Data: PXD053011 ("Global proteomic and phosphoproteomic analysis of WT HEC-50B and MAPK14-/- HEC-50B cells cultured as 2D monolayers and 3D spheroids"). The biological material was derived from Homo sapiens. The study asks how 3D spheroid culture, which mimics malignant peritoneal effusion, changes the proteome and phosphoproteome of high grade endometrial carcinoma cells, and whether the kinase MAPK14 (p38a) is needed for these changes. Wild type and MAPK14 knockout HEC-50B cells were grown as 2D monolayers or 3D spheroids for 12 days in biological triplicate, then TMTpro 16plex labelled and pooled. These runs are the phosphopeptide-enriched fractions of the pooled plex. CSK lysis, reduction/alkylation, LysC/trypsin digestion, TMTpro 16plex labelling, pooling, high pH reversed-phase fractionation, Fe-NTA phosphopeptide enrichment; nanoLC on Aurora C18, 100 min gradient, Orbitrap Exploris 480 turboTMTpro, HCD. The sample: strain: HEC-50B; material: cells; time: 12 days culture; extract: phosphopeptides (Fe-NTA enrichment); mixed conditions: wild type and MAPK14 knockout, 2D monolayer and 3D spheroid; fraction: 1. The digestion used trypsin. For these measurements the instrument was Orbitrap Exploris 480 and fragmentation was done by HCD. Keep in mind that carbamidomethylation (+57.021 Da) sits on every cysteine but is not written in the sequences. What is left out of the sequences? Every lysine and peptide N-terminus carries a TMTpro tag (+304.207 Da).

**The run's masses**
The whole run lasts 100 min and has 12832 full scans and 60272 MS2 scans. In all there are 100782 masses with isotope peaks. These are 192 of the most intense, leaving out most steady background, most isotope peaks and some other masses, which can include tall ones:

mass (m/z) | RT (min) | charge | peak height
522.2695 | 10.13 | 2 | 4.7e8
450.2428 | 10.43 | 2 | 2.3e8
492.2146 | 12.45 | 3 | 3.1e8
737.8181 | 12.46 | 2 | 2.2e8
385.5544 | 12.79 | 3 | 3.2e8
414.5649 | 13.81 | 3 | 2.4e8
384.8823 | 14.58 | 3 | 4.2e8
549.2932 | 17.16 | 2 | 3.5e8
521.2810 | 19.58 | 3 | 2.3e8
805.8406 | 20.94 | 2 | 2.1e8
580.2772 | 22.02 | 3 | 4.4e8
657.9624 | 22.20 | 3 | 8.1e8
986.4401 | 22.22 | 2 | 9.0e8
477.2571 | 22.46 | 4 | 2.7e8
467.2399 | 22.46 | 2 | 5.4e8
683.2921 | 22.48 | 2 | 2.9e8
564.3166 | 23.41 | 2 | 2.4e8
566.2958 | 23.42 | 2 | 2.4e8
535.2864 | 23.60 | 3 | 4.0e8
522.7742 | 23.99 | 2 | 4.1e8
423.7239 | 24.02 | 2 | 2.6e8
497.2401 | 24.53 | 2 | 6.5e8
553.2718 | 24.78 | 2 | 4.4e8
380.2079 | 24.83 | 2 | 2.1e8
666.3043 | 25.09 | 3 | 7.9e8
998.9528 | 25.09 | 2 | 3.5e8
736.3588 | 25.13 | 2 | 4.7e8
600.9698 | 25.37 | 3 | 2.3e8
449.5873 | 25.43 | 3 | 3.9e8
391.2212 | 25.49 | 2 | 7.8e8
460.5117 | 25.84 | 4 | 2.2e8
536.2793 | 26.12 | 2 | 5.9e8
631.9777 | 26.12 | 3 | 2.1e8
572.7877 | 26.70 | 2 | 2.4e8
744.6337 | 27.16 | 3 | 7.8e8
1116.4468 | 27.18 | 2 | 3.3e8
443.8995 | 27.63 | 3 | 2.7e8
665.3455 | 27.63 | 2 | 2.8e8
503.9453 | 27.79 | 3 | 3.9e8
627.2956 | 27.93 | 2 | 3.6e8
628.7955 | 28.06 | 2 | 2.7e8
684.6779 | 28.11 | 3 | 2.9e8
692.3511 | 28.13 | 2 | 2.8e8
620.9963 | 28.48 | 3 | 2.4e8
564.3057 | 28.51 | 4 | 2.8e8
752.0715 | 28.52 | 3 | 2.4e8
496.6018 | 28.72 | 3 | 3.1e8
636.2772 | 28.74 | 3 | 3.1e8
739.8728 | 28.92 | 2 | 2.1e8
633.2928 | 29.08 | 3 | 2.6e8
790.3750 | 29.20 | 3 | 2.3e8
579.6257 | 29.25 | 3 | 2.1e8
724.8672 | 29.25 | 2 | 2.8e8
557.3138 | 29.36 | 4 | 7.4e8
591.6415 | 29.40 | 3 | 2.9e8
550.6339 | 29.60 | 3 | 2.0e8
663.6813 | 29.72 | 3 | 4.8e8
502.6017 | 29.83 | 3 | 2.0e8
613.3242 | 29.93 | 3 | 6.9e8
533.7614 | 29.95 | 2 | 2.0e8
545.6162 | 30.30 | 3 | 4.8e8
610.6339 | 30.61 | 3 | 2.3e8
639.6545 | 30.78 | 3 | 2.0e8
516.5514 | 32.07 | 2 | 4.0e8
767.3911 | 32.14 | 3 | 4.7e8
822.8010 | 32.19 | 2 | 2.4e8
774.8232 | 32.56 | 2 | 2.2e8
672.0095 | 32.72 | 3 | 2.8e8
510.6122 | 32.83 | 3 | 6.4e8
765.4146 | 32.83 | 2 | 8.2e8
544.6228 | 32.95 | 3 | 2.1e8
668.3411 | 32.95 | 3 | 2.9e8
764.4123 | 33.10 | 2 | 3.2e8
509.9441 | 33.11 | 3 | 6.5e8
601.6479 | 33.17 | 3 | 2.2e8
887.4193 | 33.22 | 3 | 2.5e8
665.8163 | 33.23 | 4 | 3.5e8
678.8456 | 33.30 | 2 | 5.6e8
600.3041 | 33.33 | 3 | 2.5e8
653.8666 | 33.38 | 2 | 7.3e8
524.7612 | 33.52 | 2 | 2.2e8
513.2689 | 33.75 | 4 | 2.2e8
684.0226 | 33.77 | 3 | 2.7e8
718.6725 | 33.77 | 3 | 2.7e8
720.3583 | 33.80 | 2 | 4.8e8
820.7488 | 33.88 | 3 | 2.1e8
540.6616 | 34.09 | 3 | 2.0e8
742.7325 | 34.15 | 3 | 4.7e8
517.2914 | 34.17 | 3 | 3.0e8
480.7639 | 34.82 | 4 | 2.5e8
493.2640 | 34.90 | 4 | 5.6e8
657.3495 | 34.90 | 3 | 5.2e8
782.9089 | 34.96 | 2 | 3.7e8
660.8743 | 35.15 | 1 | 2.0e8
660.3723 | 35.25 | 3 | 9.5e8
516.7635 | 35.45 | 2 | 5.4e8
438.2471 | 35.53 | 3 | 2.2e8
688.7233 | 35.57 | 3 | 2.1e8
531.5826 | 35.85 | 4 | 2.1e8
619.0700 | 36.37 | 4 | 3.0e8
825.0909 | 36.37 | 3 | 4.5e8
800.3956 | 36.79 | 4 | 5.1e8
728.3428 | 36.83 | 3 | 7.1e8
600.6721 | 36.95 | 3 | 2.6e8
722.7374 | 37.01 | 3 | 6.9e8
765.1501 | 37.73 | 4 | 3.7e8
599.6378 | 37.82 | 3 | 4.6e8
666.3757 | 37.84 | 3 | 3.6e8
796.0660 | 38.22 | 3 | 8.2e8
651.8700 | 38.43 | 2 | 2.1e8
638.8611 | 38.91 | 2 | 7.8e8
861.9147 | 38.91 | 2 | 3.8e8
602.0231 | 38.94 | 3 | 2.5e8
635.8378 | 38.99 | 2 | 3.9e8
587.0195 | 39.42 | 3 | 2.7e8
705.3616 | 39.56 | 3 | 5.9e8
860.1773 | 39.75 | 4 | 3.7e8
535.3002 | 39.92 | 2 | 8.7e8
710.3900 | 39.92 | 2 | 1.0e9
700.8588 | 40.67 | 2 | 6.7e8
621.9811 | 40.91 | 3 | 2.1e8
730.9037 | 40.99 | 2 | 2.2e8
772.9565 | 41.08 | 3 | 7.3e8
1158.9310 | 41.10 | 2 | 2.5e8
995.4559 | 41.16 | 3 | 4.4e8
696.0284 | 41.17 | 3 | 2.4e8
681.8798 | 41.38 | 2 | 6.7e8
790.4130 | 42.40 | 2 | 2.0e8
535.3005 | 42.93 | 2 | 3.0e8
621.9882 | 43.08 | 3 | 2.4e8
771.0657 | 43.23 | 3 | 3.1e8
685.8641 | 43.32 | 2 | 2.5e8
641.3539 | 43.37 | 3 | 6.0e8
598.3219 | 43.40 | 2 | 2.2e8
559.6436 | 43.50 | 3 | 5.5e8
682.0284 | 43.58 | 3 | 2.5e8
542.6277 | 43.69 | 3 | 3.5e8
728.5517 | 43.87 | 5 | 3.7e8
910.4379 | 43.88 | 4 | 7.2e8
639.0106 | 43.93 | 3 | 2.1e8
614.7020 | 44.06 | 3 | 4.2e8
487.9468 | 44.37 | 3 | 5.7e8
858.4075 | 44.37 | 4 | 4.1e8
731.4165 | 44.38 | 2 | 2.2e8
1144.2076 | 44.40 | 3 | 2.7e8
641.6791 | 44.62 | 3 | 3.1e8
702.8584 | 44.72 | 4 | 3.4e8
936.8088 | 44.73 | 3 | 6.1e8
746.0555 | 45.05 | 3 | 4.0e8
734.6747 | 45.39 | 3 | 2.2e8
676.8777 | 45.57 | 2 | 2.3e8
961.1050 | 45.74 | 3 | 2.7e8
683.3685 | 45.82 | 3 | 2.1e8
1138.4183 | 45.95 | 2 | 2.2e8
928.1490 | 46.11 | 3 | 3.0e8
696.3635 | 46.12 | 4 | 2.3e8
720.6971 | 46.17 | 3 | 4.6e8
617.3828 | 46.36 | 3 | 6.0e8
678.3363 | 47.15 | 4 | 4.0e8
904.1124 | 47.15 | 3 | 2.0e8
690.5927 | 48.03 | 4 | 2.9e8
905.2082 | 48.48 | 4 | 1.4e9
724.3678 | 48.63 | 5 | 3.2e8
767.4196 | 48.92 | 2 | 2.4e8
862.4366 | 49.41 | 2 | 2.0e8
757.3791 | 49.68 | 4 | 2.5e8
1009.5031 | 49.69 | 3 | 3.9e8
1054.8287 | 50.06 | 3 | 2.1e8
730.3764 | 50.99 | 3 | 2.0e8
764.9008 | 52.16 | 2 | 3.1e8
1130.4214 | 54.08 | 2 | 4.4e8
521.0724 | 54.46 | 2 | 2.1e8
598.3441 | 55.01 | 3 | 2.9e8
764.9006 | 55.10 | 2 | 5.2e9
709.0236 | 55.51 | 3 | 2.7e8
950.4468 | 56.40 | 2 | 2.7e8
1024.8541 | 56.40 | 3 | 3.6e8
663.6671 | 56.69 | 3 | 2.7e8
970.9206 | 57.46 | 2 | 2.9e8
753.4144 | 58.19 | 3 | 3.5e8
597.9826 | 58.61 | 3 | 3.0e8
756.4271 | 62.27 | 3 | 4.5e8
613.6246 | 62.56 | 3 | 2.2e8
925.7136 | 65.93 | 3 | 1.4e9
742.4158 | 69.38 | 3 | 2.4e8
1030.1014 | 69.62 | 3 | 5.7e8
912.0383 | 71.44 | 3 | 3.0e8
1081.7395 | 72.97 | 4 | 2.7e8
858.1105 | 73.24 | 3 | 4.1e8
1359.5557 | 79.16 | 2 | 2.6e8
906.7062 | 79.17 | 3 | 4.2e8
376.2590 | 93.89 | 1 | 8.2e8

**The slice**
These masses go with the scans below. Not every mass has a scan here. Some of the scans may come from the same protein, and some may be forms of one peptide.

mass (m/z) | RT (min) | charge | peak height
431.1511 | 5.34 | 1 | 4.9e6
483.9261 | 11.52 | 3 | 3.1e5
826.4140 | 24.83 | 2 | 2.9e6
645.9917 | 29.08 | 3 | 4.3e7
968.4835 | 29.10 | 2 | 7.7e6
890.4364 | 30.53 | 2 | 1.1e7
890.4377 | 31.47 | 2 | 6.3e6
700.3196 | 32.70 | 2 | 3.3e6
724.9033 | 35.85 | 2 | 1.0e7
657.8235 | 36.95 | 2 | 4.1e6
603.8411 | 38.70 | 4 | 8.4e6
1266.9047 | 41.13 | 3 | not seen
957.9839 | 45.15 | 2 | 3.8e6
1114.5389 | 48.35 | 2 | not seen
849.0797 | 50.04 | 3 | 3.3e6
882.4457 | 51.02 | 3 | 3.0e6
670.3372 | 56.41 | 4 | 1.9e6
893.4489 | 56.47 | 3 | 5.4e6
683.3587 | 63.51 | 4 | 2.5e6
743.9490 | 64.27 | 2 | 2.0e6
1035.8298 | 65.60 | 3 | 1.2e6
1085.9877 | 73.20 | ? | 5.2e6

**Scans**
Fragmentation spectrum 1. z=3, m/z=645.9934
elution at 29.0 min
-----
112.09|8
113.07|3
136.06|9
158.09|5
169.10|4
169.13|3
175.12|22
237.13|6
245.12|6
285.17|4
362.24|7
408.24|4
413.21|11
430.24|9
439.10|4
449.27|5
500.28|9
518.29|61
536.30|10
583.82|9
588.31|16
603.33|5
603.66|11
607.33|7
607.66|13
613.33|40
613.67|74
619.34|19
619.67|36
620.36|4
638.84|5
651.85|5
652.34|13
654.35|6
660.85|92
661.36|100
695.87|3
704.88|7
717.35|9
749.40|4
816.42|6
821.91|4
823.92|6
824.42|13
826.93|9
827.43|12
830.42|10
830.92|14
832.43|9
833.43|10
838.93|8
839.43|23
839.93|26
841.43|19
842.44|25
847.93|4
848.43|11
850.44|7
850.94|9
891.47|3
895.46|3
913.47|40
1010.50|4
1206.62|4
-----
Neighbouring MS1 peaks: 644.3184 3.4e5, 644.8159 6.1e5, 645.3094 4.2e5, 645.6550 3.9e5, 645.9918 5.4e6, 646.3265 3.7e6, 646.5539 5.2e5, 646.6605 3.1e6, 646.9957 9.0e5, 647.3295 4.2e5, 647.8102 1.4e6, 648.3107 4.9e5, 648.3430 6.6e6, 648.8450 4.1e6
Matches:
- GSS[Phospho]PGPRPVEGTPASR, probability 99%
Protein: Chromatin assembly factor 1 subunit B (CHAF1B, Q13112)
Labelled peaks:
ion	m/z
y1	175.12
y4	430.24
y6	588.31
y7	717.35
y8	816.42
y9	913.47
y11²⁺	583.82
y13²⁺	660.85
b1	362.24
b2	449.27
y1-NH3	158.09
y2-NH3	245.12
y4-NH3	413.21
y9-H2O	895.46
y12-NH3	1206.62
y12-H2O²⁺	603.33
y13-H2O²⁺	651.85
y13-NH3²⁺	652.34
b3-H3PO4	518.29
b11-H3PO4²⁺	654.35
b12-H3PO4²⁺	704.88
prec-H3PO4³⁺	613.33
internal PA	169.10
internal PGPR	408.24
immonium R-NH3	112.09
prec-H3PO4³⁺+i	613.67
y13²⁺+i	661.36

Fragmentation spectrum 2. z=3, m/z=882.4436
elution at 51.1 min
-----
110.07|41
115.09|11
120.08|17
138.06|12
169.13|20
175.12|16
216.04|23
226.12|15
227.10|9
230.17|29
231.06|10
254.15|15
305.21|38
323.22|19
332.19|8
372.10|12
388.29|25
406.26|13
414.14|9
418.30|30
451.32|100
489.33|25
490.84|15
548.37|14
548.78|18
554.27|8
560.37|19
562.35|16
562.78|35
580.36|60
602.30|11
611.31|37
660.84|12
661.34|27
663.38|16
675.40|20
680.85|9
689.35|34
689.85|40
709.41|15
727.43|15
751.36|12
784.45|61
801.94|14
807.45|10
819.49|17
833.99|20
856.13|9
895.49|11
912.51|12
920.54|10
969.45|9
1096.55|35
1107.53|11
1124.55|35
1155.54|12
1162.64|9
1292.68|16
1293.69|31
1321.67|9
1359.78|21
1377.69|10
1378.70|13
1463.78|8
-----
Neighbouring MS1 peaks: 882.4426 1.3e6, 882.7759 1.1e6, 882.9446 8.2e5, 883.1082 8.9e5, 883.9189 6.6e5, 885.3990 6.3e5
Matches:
- RSDSASSEPVGIY[Phospho]QGFEK, probability 99%
Protein: Protein kinase C delta type (PRKCD, Q05655)
Labelled peaks:
ion	m/z
y1	451.32
y2	580.36
y3	727.43
y4	784.45
y5	912.51
y6	1155.54
b3	663.38
b3²⁺	332.19
b8	1124.55
b8²⁺	562.78
b9²⁺	611.31
b10²⁺	660.84
b11	1377.69
b11²⁺	689.35
y2-H2O	562.35
y5-NH3	895.49
b8-NH3	1107.53
b9-H2O²⁺	602.30
a8	1096.55
internal EP	227.10
internal PVG	254.15
internal Y[Phospho]Q	372.10
internal GIY[Phospho]	414.14
immonium F	120.08
immonium Y(ph)	216.04
cleaved tag	305.21
b11²⁺+i	689.85
b11+i	1378.70

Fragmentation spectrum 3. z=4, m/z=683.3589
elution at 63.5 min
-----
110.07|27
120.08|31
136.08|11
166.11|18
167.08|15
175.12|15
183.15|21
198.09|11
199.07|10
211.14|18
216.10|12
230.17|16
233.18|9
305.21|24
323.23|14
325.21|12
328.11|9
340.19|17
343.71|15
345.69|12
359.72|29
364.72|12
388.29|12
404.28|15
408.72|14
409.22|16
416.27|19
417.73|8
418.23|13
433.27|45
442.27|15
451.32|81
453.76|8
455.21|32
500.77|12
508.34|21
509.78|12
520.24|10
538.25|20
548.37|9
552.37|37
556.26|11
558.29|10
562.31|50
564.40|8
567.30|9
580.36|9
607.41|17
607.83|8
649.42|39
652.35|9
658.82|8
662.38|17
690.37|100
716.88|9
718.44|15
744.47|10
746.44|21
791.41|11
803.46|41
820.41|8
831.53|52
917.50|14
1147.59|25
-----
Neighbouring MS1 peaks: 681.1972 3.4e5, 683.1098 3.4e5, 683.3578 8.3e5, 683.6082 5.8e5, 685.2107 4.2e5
Matches:
- QEQINTEPLEDTVLS[Phospho]PTK, probability 99%
Protein: DNA-directed RNA polymerase I subunit RPA34 (POLR1G, O15446)
Labelled peaks:
ion	m/z
y1	451.32
y2	552.37
y3	649.42
y3²⁺	325.21
b1	433.27
b2	562.31
b3	690.37
b4	803.46
b5	917.50
b7	1147.59
y4-H3PO4	718.44
y4-H3PO4²⁺	359.72
y5-H3PO4	831.53
y5-H3PO4²⁺	416.27
a3	662.38
internal PL-CO	183.15
internal NT-H2O	198.09
internal PL	211.14
internal NT	216.10
internal EPL	340.19
internal PLED	455.21
internal PLEDT	556.26
cleaved tag	305.21

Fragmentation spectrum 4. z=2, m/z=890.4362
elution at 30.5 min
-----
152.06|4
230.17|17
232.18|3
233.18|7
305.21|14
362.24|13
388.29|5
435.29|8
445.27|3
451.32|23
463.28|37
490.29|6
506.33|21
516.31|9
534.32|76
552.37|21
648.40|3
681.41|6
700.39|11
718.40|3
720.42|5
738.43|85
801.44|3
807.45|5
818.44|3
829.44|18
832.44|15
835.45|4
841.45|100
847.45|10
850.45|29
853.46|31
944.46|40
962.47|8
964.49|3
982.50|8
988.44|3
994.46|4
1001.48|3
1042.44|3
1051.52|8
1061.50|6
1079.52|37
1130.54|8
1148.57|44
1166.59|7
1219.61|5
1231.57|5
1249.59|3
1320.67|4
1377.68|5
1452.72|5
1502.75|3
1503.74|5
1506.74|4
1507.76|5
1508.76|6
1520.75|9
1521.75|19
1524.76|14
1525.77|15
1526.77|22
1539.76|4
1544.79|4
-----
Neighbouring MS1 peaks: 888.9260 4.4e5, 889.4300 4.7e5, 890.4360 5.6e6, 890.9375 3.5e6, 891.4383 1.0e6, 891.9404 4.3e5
Matches:
- NM[Oxidation]S[Phospho]YQGFTK, probability 85%
Protein: Leucine--tRNA ligase, cytoplasmic (LARS1, Q9P2J5)
Labelled peaks:
ion	m/z
y1	451.32
y2	552.37
b7-H3PO4	1130.54
b8-H3PO4	1231.57
prec-H3PO4²⁺	841.45
cleaved tag	305.21

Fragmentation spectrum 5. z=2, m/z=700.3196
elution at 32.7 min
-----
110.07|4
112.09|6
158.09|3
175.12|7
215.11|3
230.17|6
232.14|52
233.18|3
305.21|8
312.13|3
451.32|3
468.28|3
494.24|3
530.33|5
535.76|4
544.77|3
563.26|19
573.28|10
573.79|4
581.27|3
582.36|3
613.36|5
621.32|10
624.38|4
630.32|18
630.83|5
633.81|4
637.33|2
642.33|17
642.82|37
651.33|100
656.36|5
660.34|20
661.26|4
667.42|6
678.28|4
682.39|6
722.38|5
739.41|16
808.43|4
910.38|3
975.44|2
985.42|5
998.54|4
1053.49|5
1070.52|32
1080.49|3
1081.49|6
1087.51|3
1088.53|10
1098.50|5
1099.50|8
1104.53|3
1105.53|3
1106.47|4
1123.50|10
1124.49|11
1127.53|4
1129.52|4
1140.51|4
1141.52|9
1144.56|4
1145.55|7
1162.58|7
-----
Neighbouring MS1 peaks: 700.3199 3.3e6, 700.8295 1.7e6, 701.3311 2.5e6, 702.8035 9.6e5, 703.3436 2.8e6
Matches:
- YRDS[Phospho]FDGR, probability 99%
Protein: Nuclear receptor coactivator 5 (NCOA5, Q9HCD5)
Labelled peaks:
ion	m/z
y1	175.12
y2	232.14
y4	494.24
b1	468.28
b2	624.38
b3	739.41
y1-NH3	158.09
y2-NH3	215.11
y5-H3PO4	563.26
y6-H3PO4	678.28
b3-NH3	722.38
b4-H3PO4	808.43
b6-H3PO4	1070.52
b6-H3PO4²⁺	535.76
prec-H3PO4²⁺	651.33
immonium R-NH3	112.09
cleaved tag	305.21

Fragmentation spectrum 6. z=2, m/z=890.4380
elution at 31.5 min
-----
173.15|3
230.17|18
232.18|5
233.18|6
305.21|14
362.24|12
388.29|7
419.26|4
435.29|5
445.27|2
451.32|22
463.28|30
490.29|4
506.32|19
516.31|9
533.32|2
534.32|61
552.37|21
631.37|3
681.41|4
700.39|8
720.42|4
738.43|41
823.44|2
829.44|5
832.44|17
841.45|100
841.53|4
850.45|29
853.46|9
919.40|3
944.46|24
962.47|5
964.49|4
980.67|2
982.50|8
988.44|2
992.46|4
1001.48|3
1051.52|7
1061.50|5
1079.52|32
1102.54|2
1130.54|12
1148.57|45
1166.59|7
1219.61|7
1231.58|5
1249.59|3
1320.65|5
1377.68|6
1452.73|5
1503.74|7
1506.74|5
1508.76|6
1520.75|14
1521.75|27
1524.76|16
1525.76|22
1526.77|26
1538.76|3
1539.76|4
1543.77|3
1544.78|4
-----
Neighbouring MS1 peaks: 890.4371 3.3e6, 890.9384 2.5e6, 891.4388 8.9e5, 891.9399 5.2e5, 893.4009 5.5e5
Matches:
- NM[Oxidation]SYQGFT[Phospho]K, probability 75%
- NM[Oxidation]S[Phospho]YQGFTK, probability 20%
Protein: Leucine--tRNA ligase, cytoplasmic (LARS1, Q9P2J5)
Labelled peaks (top candidate):
ion	m/z
y1	451.32
y5	964.49
b1	419.26
b5	944.46
b6	1001.48
b7-H2O	1130.54
b8-H3PO4	1231.58
prec-H3PO4²⁺	841.45

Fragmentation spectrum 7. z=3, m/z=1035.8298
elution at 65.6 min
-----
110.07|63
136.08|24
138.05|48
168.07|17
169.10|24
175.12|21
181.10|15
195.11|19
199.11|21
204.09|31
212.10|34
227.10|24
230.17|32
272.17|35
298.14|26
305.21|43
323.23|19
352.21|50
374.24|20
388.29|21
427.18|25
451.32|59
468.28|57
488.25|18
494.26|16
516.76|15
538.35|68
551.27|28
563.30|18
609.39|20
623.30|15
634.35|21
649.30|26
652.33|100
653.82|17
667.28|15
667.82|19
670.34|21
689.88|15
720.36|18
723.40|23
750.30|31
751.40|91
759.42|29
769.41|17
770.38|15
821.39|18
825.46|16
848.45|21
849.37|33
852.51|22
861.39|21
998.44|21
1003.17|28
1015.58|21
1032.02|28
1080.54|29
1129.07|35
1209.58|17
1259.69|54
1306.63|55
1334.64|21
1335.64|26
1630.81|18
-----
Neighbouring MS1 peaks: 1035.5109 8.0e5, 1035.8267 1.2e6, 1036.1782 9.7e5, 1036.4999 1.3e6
Matches:
- S[Phospho]YDVPPPPMEPDHPFYSNISK, probability 90%
Protein: Phosphoglycerate mutase 1 (PGAM1, P18669) (or a close relative)
Labelled peaks:
ion	m/z
y1	451.32
y2	538.35
y5	852.51
y6	1015.58
y8	1259.69
y15²⁺	1032.02
y16²⁺	1080.54
y17²⁺	1129.07
b3	750.30
b4	849.37
y4-H2O²⁺	374.24
y9-H2O²⁺	689.88
b3-H3PO4	652.33
b4-H3PO4	751.40
b5-H3PO4	848.45
prec-H3PO4³⁺	1003.17
internal PPPPME	649.30
internal PPMEPD	667.28
immonium H	110.07
immonium Y	136.08
cleaved tag	305.21

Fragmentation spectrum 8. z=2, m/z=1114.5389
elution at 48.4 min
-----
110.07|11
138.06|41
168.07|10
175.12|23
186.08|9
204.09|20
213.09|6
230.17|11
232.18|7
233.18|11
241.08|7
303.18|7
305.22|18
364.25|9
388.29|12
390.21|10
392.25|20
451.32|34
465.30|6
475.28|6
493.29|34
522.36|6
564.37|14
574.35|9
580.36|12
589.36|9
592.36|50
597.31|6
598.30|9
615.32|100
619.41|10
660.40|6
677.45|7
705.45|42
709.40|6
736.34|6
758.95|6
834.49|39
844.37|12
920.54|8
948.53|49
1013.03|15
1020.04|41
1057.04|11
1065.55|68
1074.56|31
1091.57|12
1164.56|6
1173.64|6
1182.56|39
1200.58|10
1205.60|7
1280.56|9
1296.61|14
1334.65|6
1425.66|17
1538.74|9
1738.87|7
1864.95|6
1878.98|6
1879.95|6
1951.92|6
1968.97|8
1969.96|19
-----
Matches:
- STVIENPGALCS[Phospho]PQSQR, probability 99%
Protein: Tyrosine-protein kinase FRK (FRK, P42685)
Labelled peaks:
ion	m/z
y1	175.12
y2	303.18
y3	390.21
y5	615.32
y11	1280.56
b1	392.25
b2	493.29
b3	592.36
b4	705.45
b5	834.49
b6	948.53
b9	1173.64
y5-H2O	597.31
y5-NH3	598.30
y7-H3PO4	844.37
y11-H3PO4	1182.56
y12-H3PO4	1296.61
y13-H3PO4	1425.66
y14-H3PO4	1538.74
y16-H3PO4	1738.87
b2-H2O	475.28
b3-H2O	574.35
a1	364.25
a2	465.30
a3	564.37
a4	677.45
a6	920.54
prec-H3PO4²⁺	1065.55
cleaved tag	305.22

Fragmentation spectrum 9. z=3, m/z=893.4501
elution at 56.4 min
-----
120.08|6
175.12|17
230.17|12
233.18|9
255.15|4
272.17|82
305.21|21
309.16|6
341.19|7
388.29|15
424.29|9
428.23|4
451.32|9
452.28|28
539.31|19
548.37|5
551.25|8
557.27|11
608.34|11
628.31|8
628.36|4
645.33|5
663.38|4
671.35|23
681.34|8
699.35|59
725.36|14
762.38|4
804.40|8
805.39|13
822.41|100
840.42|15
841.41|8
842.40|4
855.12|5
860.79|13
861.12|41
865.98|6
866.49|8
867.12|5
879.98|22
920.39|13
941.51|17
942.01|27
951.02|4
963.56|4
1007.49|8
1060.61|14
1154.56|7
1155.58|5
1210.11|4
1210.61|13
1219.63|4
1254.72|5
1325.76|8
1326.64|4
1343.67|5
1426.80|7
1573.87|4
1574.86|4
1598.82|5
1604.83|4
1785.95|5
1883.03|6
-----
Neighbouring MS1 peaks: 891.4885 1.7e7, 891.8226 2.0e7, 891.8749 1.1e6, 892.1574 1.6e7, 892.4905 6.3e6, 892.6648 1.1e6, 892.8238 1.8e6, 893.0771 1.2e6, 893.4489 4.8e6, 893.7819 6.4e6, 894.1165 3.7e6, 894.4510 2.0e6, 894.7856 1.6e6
Matches:
- FSCPPNFTAKPPASES[Phospho]PR, probability 98%
Protein: DNA-directed RNA polymerase I subunit RPA34 (POLR1G, O15446)
Labelled peaks:
ion	m/z
y1	175.12
y2	272.17
y8	920.39
b1	452.28
b2	539.31
b3	699.35
b6	1007.49
b7	1154.56
b9	1326.64
b10²⁺	879.98
y2-NH3	255.15
y3-H3PO4	341.19
y5-H3PO4	557.27
y6-H3PO4	628.31
y7-H3PO4	725.36
y8-H3PO4	822.41
y9-H3PO4	1254.72
y10-H3PO4	1325.76
y10-H3PO4²⁺	663.38
y11-H3PO4	1426.80
y12-H3PO4	1573.87
y15-H3PO4²⁺	941.51
b3-H2O	681.34
a1	424.29
a3	671.35
prec-H3PO4³⁺	860.79
internal PPN	309.16
internal PNFTAK	963.56
immonium F	120.08
cleaved tag	305.21
y15-H3PO4²⁺+i	942.01
y12-H3PO4+i	1574.86

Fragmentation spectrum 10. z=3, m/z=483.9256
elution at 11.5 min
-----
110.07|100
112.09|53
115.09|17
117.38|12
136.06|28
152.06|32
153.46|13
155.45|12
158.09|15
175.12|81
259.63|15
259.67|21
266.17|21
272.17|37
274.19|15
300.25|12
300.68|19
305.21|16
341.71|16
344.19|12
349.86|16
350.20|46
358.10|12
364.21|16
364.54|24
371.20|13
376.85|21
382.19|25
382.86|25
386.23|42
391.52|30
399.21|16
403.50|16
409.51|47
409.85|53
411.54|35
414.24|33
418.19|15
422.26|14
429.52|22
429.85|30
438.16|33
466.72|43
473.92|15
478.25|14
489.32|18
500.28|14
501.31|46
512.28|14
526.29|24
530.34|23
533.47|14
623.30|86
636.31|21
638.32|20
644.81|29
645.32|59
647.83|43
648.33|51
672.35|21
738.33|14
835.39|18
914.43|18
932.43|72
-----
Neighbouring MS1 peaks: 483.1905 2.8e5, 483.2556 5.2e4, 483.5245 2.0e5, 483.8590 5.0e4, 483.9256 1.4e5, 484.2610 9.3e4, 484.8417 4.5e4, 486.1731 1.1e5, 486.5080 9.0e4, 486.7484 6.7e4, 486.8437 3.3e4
Matches:
- GRPPDSHHSR, probability 99%
Protein: Serine/arginine-rich splicing factor 2 (SRSF2, Q01130)
Labelled peaks:
ion	m/z
y1	175.12
y3	399.21
y5	623.30
y6	738.33
y7	835.39
y7²⁺	418.19
y8	932.43
y8²⁺	466.72
b2²⁺	259.67
b5²⁺	414.24
b7²⁺	526.29
y1-NH3	158.09
y3-NH3	382.19
y8-H2O	914.43
b2-NH3	501.31
prec-NH3³⁺	478.25
immonium H	110.07
immonium R-NH3	112.09
cleaved tag	305.21

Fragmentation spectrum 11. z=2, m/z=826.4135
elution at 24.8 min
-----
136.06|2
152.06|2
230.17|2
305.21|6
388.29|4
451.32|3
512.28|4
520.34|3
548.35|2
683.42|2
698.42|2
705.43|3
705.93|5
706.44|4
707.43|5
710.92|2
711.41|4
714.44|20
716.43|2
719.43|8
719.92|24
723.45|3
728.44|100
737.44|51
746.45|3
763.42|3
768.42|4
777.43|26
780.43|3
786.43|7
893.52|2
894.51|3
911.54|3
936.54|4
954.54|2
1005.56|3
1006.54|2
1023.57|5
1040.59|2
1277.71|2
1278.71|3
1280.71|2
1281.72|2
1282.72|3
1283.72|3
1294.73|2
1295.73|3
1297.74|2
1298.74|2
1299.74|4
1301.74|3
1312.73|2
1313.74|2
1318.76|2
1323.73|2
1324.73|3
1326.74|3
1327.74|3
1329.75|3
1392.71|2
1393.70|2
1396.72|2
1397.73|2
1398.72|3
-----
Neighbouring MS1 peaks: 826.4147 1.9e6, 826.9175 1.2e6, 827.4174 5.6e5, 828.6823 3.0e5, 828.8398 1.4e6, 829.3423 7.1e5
Matches:
- SRYS[Phospho]RS[Phospho]K, probability 80%
Protein: Serine/arginine-rich splicing factor 2 (SRSF2, Q01130), if the peptide is right
Labelled peaks:
ion	m/z
y1	451.32
b2	548.35
b3	711.41
b4-H3PO4	780.43
b5-H3PO4	936.54
a2	520.34
a3	683.42
prec-H3PO4²⁺	777.43
cleaved tag	305.21

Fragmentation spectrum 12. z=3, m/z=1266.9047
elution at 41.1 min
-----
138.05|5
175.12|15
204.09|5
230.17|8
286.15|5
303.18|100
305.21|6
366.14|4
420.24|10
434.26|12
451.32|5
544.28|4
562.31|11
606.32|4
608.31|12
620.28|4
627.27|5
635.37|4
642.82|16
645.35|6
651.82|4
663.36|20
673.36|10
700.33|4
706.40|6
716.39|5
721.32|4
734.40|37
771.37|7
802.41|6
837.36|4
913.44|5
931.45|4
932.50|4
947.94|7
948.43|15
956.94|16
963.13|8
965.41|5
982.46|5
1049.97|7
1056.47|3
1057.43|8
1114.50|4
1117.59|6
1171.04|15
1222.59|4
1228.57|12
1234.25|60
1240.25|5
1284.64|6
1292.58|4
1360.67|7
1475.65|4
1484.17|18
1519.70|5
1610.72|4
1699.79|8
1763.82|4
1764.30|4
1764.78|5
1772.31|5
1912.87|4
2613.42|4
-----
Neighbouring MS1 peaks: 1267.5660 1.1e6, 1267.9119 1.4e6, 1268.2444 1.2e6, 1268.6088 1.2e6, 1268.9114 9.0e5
Matches:
- EQTAPTGQGADIEADQGGEAADS[Phospho]QREEAIADQR, probability 99%
Protein: Coiled-coil domain-containing protein 8 (CCDC8, Q9H0W5)
Labelled peaks:
ion	m/z
y1	175.12
y2	303.18
y6	673.36
y7	802.41
y8	931.45
y9²⁺	544.28
y10²⁺	608.31
b1	434.26
b2	562.31
b3	663.36
b4	734.40
b6	932.50
b8	1117.59
b11	1360.67
y2-NH3	286.15
y8-H2O	913.44
y11-H3PO4	1284.64
y11-H3PO4²⁺	642.82
y12-H3PO4²⁺	700.33
y14-H3PO4²⁺	771.37
y18-H3PO4	1912.87
y18-H3PO4²⁺	956.94
y20-H3PO4²⁺	1049.97
y21-H3PO4²⁺	1114.50
y22-H3PO4²⁺	1171.04
y25-H3PO4²⁺	1292.58
y29-H3PO4²⁺	1484.17
y30-H3PO4²⁺	1519.70
b3-H2O	645.35
b4-H2O	716.39
b31-H3PO4²⁺	1699.79
b32-H3PO4²⁺	1763.82
a3	635.37
a4	706.40
prec-H3PO4³⁺	1234.25
cleaved tag	305.21

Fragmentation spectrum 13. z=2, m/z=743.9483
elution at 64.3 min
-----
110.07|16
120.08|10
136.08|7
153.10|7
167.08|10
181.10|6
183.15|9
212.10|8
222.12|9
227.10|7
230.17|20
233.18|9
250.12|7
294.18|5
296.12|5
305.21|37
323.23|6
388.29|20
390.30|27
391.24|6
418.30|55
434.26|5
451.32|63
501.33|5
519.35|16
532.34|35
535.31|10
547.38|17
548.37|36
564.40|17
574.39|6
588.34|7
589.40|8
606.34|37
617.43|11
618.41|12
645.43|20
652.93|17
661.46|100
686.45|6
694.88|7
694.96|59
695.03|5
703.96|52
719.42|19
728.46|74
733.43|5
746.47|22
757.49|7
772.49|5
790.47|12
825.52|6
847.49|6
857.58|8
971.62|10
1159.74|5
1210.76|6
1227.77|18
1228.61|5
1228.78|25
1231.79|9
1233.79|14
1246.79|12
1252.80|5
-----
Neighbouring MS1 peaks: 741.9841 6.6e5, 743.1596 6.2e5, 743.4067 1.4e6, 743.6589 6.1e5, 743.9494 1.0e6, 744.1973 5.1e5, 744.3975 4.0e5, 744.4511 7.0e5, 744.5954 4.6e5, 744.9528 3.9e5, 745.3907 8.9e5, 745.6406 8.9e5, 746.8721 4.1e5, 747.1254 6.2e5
Matches:
- INLT[Phospho]PLK, probability 99%
Protein: Chromatin assembly factor 1 subunit B (CHAF1B, Q13112)
Labelled peaks:
ion	m/z
y1	451.32
y2	564.40
y3	661.46
y6²⁺	535.31
b1	418.30
b2	532.34
b3	645.43
y2-NH3	547.38
y5-H3PO4	857.58
y6-H3PO4	971.62
b4-H3PO4	728.46
b5-H3PO4	825.52
a1	390.30
a3	617.43
prec-H3PO4²⁺	694.96
cleaved tag	305.21

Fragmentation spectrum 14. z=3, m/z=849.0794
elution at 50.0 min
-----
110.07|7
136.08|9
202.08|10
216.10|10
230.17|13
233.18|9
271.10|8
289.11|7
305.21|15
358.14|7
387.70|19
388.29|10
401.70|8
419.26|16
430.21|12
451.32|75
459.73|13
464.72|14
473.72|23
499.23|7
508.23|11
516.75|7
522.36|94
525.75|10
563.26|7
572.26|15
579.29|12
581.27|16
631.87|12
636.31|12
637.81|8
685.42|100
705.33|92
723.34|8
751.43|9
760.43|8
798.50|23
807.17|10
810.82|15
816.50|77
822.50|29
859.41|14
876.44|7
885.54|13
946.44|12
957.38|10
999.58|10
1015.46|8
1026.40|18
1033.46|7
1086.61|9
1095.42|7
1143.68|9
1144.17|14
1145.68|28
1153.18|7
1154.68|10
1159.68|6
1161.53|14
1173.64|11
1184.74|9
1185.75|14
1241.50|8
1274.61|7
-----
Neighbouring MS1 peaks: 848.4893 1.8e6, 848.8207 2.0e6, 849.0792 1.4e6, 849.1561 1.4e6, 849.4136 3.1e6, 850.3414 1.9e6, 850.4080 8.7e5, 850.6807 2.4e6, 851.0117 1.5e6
Matches:
- NCGS[Phospho]PGSSQLSSNSLYAK, probability 99%
Protein: HMG box-containing protein 1 (HBP1, O60381)
Labelled peaks:
ion	m/z
y1	451.32
y2	522.36
y3	685.42
y4	798.50
y5	885.54
y6	999.58
y7	1086.61
y8	1173.64
b1	419.26
b2	579.29
b3	636.31
b6	957.38
b4-H3PO4	705.33
b6-H3PO4	859.41
b7-H3PO4	946.44
b7-H2O	1026.40
b8-H3PO4	1033.46
b9-H3PO4	1161.53
b9-H2O	1241.50
b10-H3PO4	1274.61
internal SN	202.08
internal SQ	216.10
internal SSN-H2O	271.10
internal SSN	289.11
immonium Y	136.08
cleaved tag	305.21

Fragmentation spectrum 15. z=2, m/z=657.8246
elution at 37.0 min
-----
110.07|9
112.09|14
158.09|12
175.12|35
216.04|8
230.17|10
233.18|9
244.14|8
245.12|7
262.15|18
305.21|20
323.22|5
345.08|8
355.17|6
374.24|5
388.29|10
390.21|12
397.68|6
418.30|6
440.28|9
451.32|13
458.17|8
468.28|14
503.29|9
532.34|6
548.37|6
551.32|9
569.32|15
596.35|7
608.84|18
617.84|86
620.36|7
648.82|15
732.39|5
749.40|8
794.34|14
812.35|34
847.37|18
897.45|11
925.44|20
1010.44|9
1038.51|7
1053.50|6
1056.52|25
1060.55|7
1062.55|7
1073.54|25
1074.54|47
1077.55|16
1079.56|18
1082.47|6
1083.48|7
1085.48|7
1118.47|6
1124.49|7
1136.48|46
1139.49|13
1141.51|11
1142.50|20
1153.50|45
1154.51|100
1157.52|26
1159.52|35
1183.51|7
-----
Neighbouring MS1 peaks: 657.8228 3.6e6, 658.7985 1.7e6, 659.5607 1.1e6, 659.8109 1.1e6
Matches:
- YTY[Phospho]IQSR, probability 99%
Protein: Dual specificity tyrosine-phosphorylation-regulated kinase 2 (DYRK2, Q92630) (or a close relative)
Labelled peaks:
ion	m/z
y1	175.12
y2	262.15
y3	390.21
y4	503.29
y6	847.37
b1	468.28
b2	569.32
b3	812.35
b4	925.44
b5	1053.50
y1-NH3	158.09
y2-H2O	244.14
y2-NH3	245.12
b2-H2O	551.32
b3-H2O	794.34
a1	440.28
a4	897.45
prec-H3PO4²⁺	608.84
prec-H2O²⁺	648.82
internal TY[Phospho]I	458.17
immonium R-NH3	112.09
immonium Y(ph)	216.04
cleaved tag	305.21

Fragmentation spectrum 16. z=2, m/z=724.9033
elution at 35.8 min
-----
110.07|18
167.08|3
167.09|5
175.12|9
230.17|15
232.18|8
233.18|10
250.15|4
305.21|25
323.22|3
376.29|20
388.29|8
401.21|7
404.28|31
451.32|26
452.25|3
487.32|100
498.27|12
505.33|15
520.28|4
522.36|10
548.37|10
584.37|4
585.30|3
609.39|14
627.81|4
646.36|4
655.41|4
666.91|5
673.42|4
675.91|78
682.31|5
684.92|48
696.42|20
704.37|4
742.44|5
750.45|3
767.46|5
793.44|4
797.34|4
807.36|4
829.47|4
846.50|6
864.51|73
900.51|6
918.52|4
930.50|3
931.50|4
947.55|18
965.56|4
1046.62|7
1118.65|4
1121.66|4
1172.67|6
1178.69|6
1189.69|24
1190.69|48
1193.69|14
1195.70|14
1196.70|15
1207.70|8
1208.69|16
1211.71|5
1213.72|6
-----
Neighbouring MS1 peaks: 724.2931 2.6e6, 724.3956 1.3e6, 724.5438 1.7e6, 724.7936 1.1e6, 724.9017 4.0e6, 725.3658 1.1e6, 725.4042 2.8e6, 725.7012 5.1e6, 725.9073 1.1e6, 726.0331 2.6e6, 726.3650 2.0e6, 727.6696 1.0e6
Matches:
- VT[Phospho]PASSAK, probability 99%
Protein: Dihydropyrimidinase-related protein 2 (DPYSL2, Q16555)
Labelled peaks:
ion	m/z
y1	451.32
y2	522.36
y3	609.39
y4	696.42
y5	767.46
y6	864.51
b1	404.28
b2	585.30
y2-NH3	505.33
y6-H2O	846.50
y7-H3PO4	947.55
b2-H3PO4	487.32
b3-H3PO4	584.37
b4-H3PO4	655.41
b5-H3PO4	742.44
b6-H3PO4	829.47
b7-H3PO4	900.51
a1	376.29
prec-H3PO4²⁺	675.91
cleaved tag	305.21

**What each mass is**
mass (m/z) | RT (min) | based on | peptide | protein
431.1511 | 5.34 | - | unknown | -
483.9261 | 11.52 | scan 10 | GRPPDSHHSR | SRSF2
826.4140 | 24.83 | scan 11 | SRYS[Phospho]RS[Phospho]K (uncertain) | SRSF2, if the peptide is right
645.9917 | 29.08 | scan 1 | GSS[Phospho]PGPRPVEGTPASR | CHAF1B
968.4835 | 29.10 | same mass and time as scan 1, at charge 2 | GSS[Phospho]PGPRPVEGTPASR | CHAF1B
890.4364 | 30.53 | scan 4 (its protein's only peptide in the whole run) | NM[Oxidation]S[Phospho]YQGFTK | LARS1 (rests on one peptide)
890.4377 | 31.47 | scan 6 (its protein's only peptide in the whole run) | NM[Oxidation]SYQGFT[Phospho]K (site uncertain) | LARS1 (rests on one peptide)
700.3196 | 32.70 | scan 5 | YRDS[Phospho]FDGR | NCOA5
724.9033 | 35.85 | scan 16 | VT[Phospho]PASSAK | DPYSL2
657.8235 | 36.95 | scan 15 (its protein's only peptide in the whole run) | YTY[Phospho]IQSR | DYRK2 (or a close relative) (rests on one peptide)
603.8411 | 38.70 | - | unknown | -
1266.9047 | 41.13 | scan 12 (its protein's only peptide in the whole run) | EQTAPTGQGADIEADQGGEAADS[Phospho]QREEAIADQR | CCDC8 (rests on one peptide)
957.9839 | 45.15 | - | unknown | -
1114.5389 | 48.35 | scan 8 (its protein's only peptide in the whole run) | STVIENPGALCS[Phospho]PQSQR | FRK (rests on one peptide)
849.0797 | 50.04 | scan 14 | NCGS[Phospho]PGSSQLSSNSLYAK | HBP1
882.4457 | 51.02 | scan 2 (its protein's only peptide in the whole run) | RSDSASSEPVGIY[Phospho]QGFEK | PRKCD (rests on one peptide)
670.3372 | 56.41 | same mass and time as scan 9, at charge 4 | FSCPPNFTAKPPASES[Phospho]PR | POLR1G
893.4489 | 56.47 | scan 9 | FSCPPNFTAKPPASES[Phospho]PR | POLR1G
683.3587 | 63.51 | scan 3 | QEQINTEPLEDTVLS[Phospho]PTK | POLR1G
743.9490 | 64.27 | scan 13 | INLT[Phospho]PLK | CHAF1B
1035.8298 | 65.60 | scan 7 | S[Phospho]YDVPPPPMEPDHPFYSNISK | PGAM1 (or a close relative)
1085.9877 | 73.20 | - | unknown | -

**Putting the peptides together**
- Scans 1 and 13: 2 peptides of Chromatin assembly factor 1 subunit B (CHAF1B, Q13112). These scans cover residues 408-423 and 500-506 of its 559 residues.
- Scans 3 and 9: 2 peptides of DNA-directed RNA polymerase I subunit RPA34 (POLR1G, O15446). These scans cover residues 12-29 and 271-288 of its 510 residues.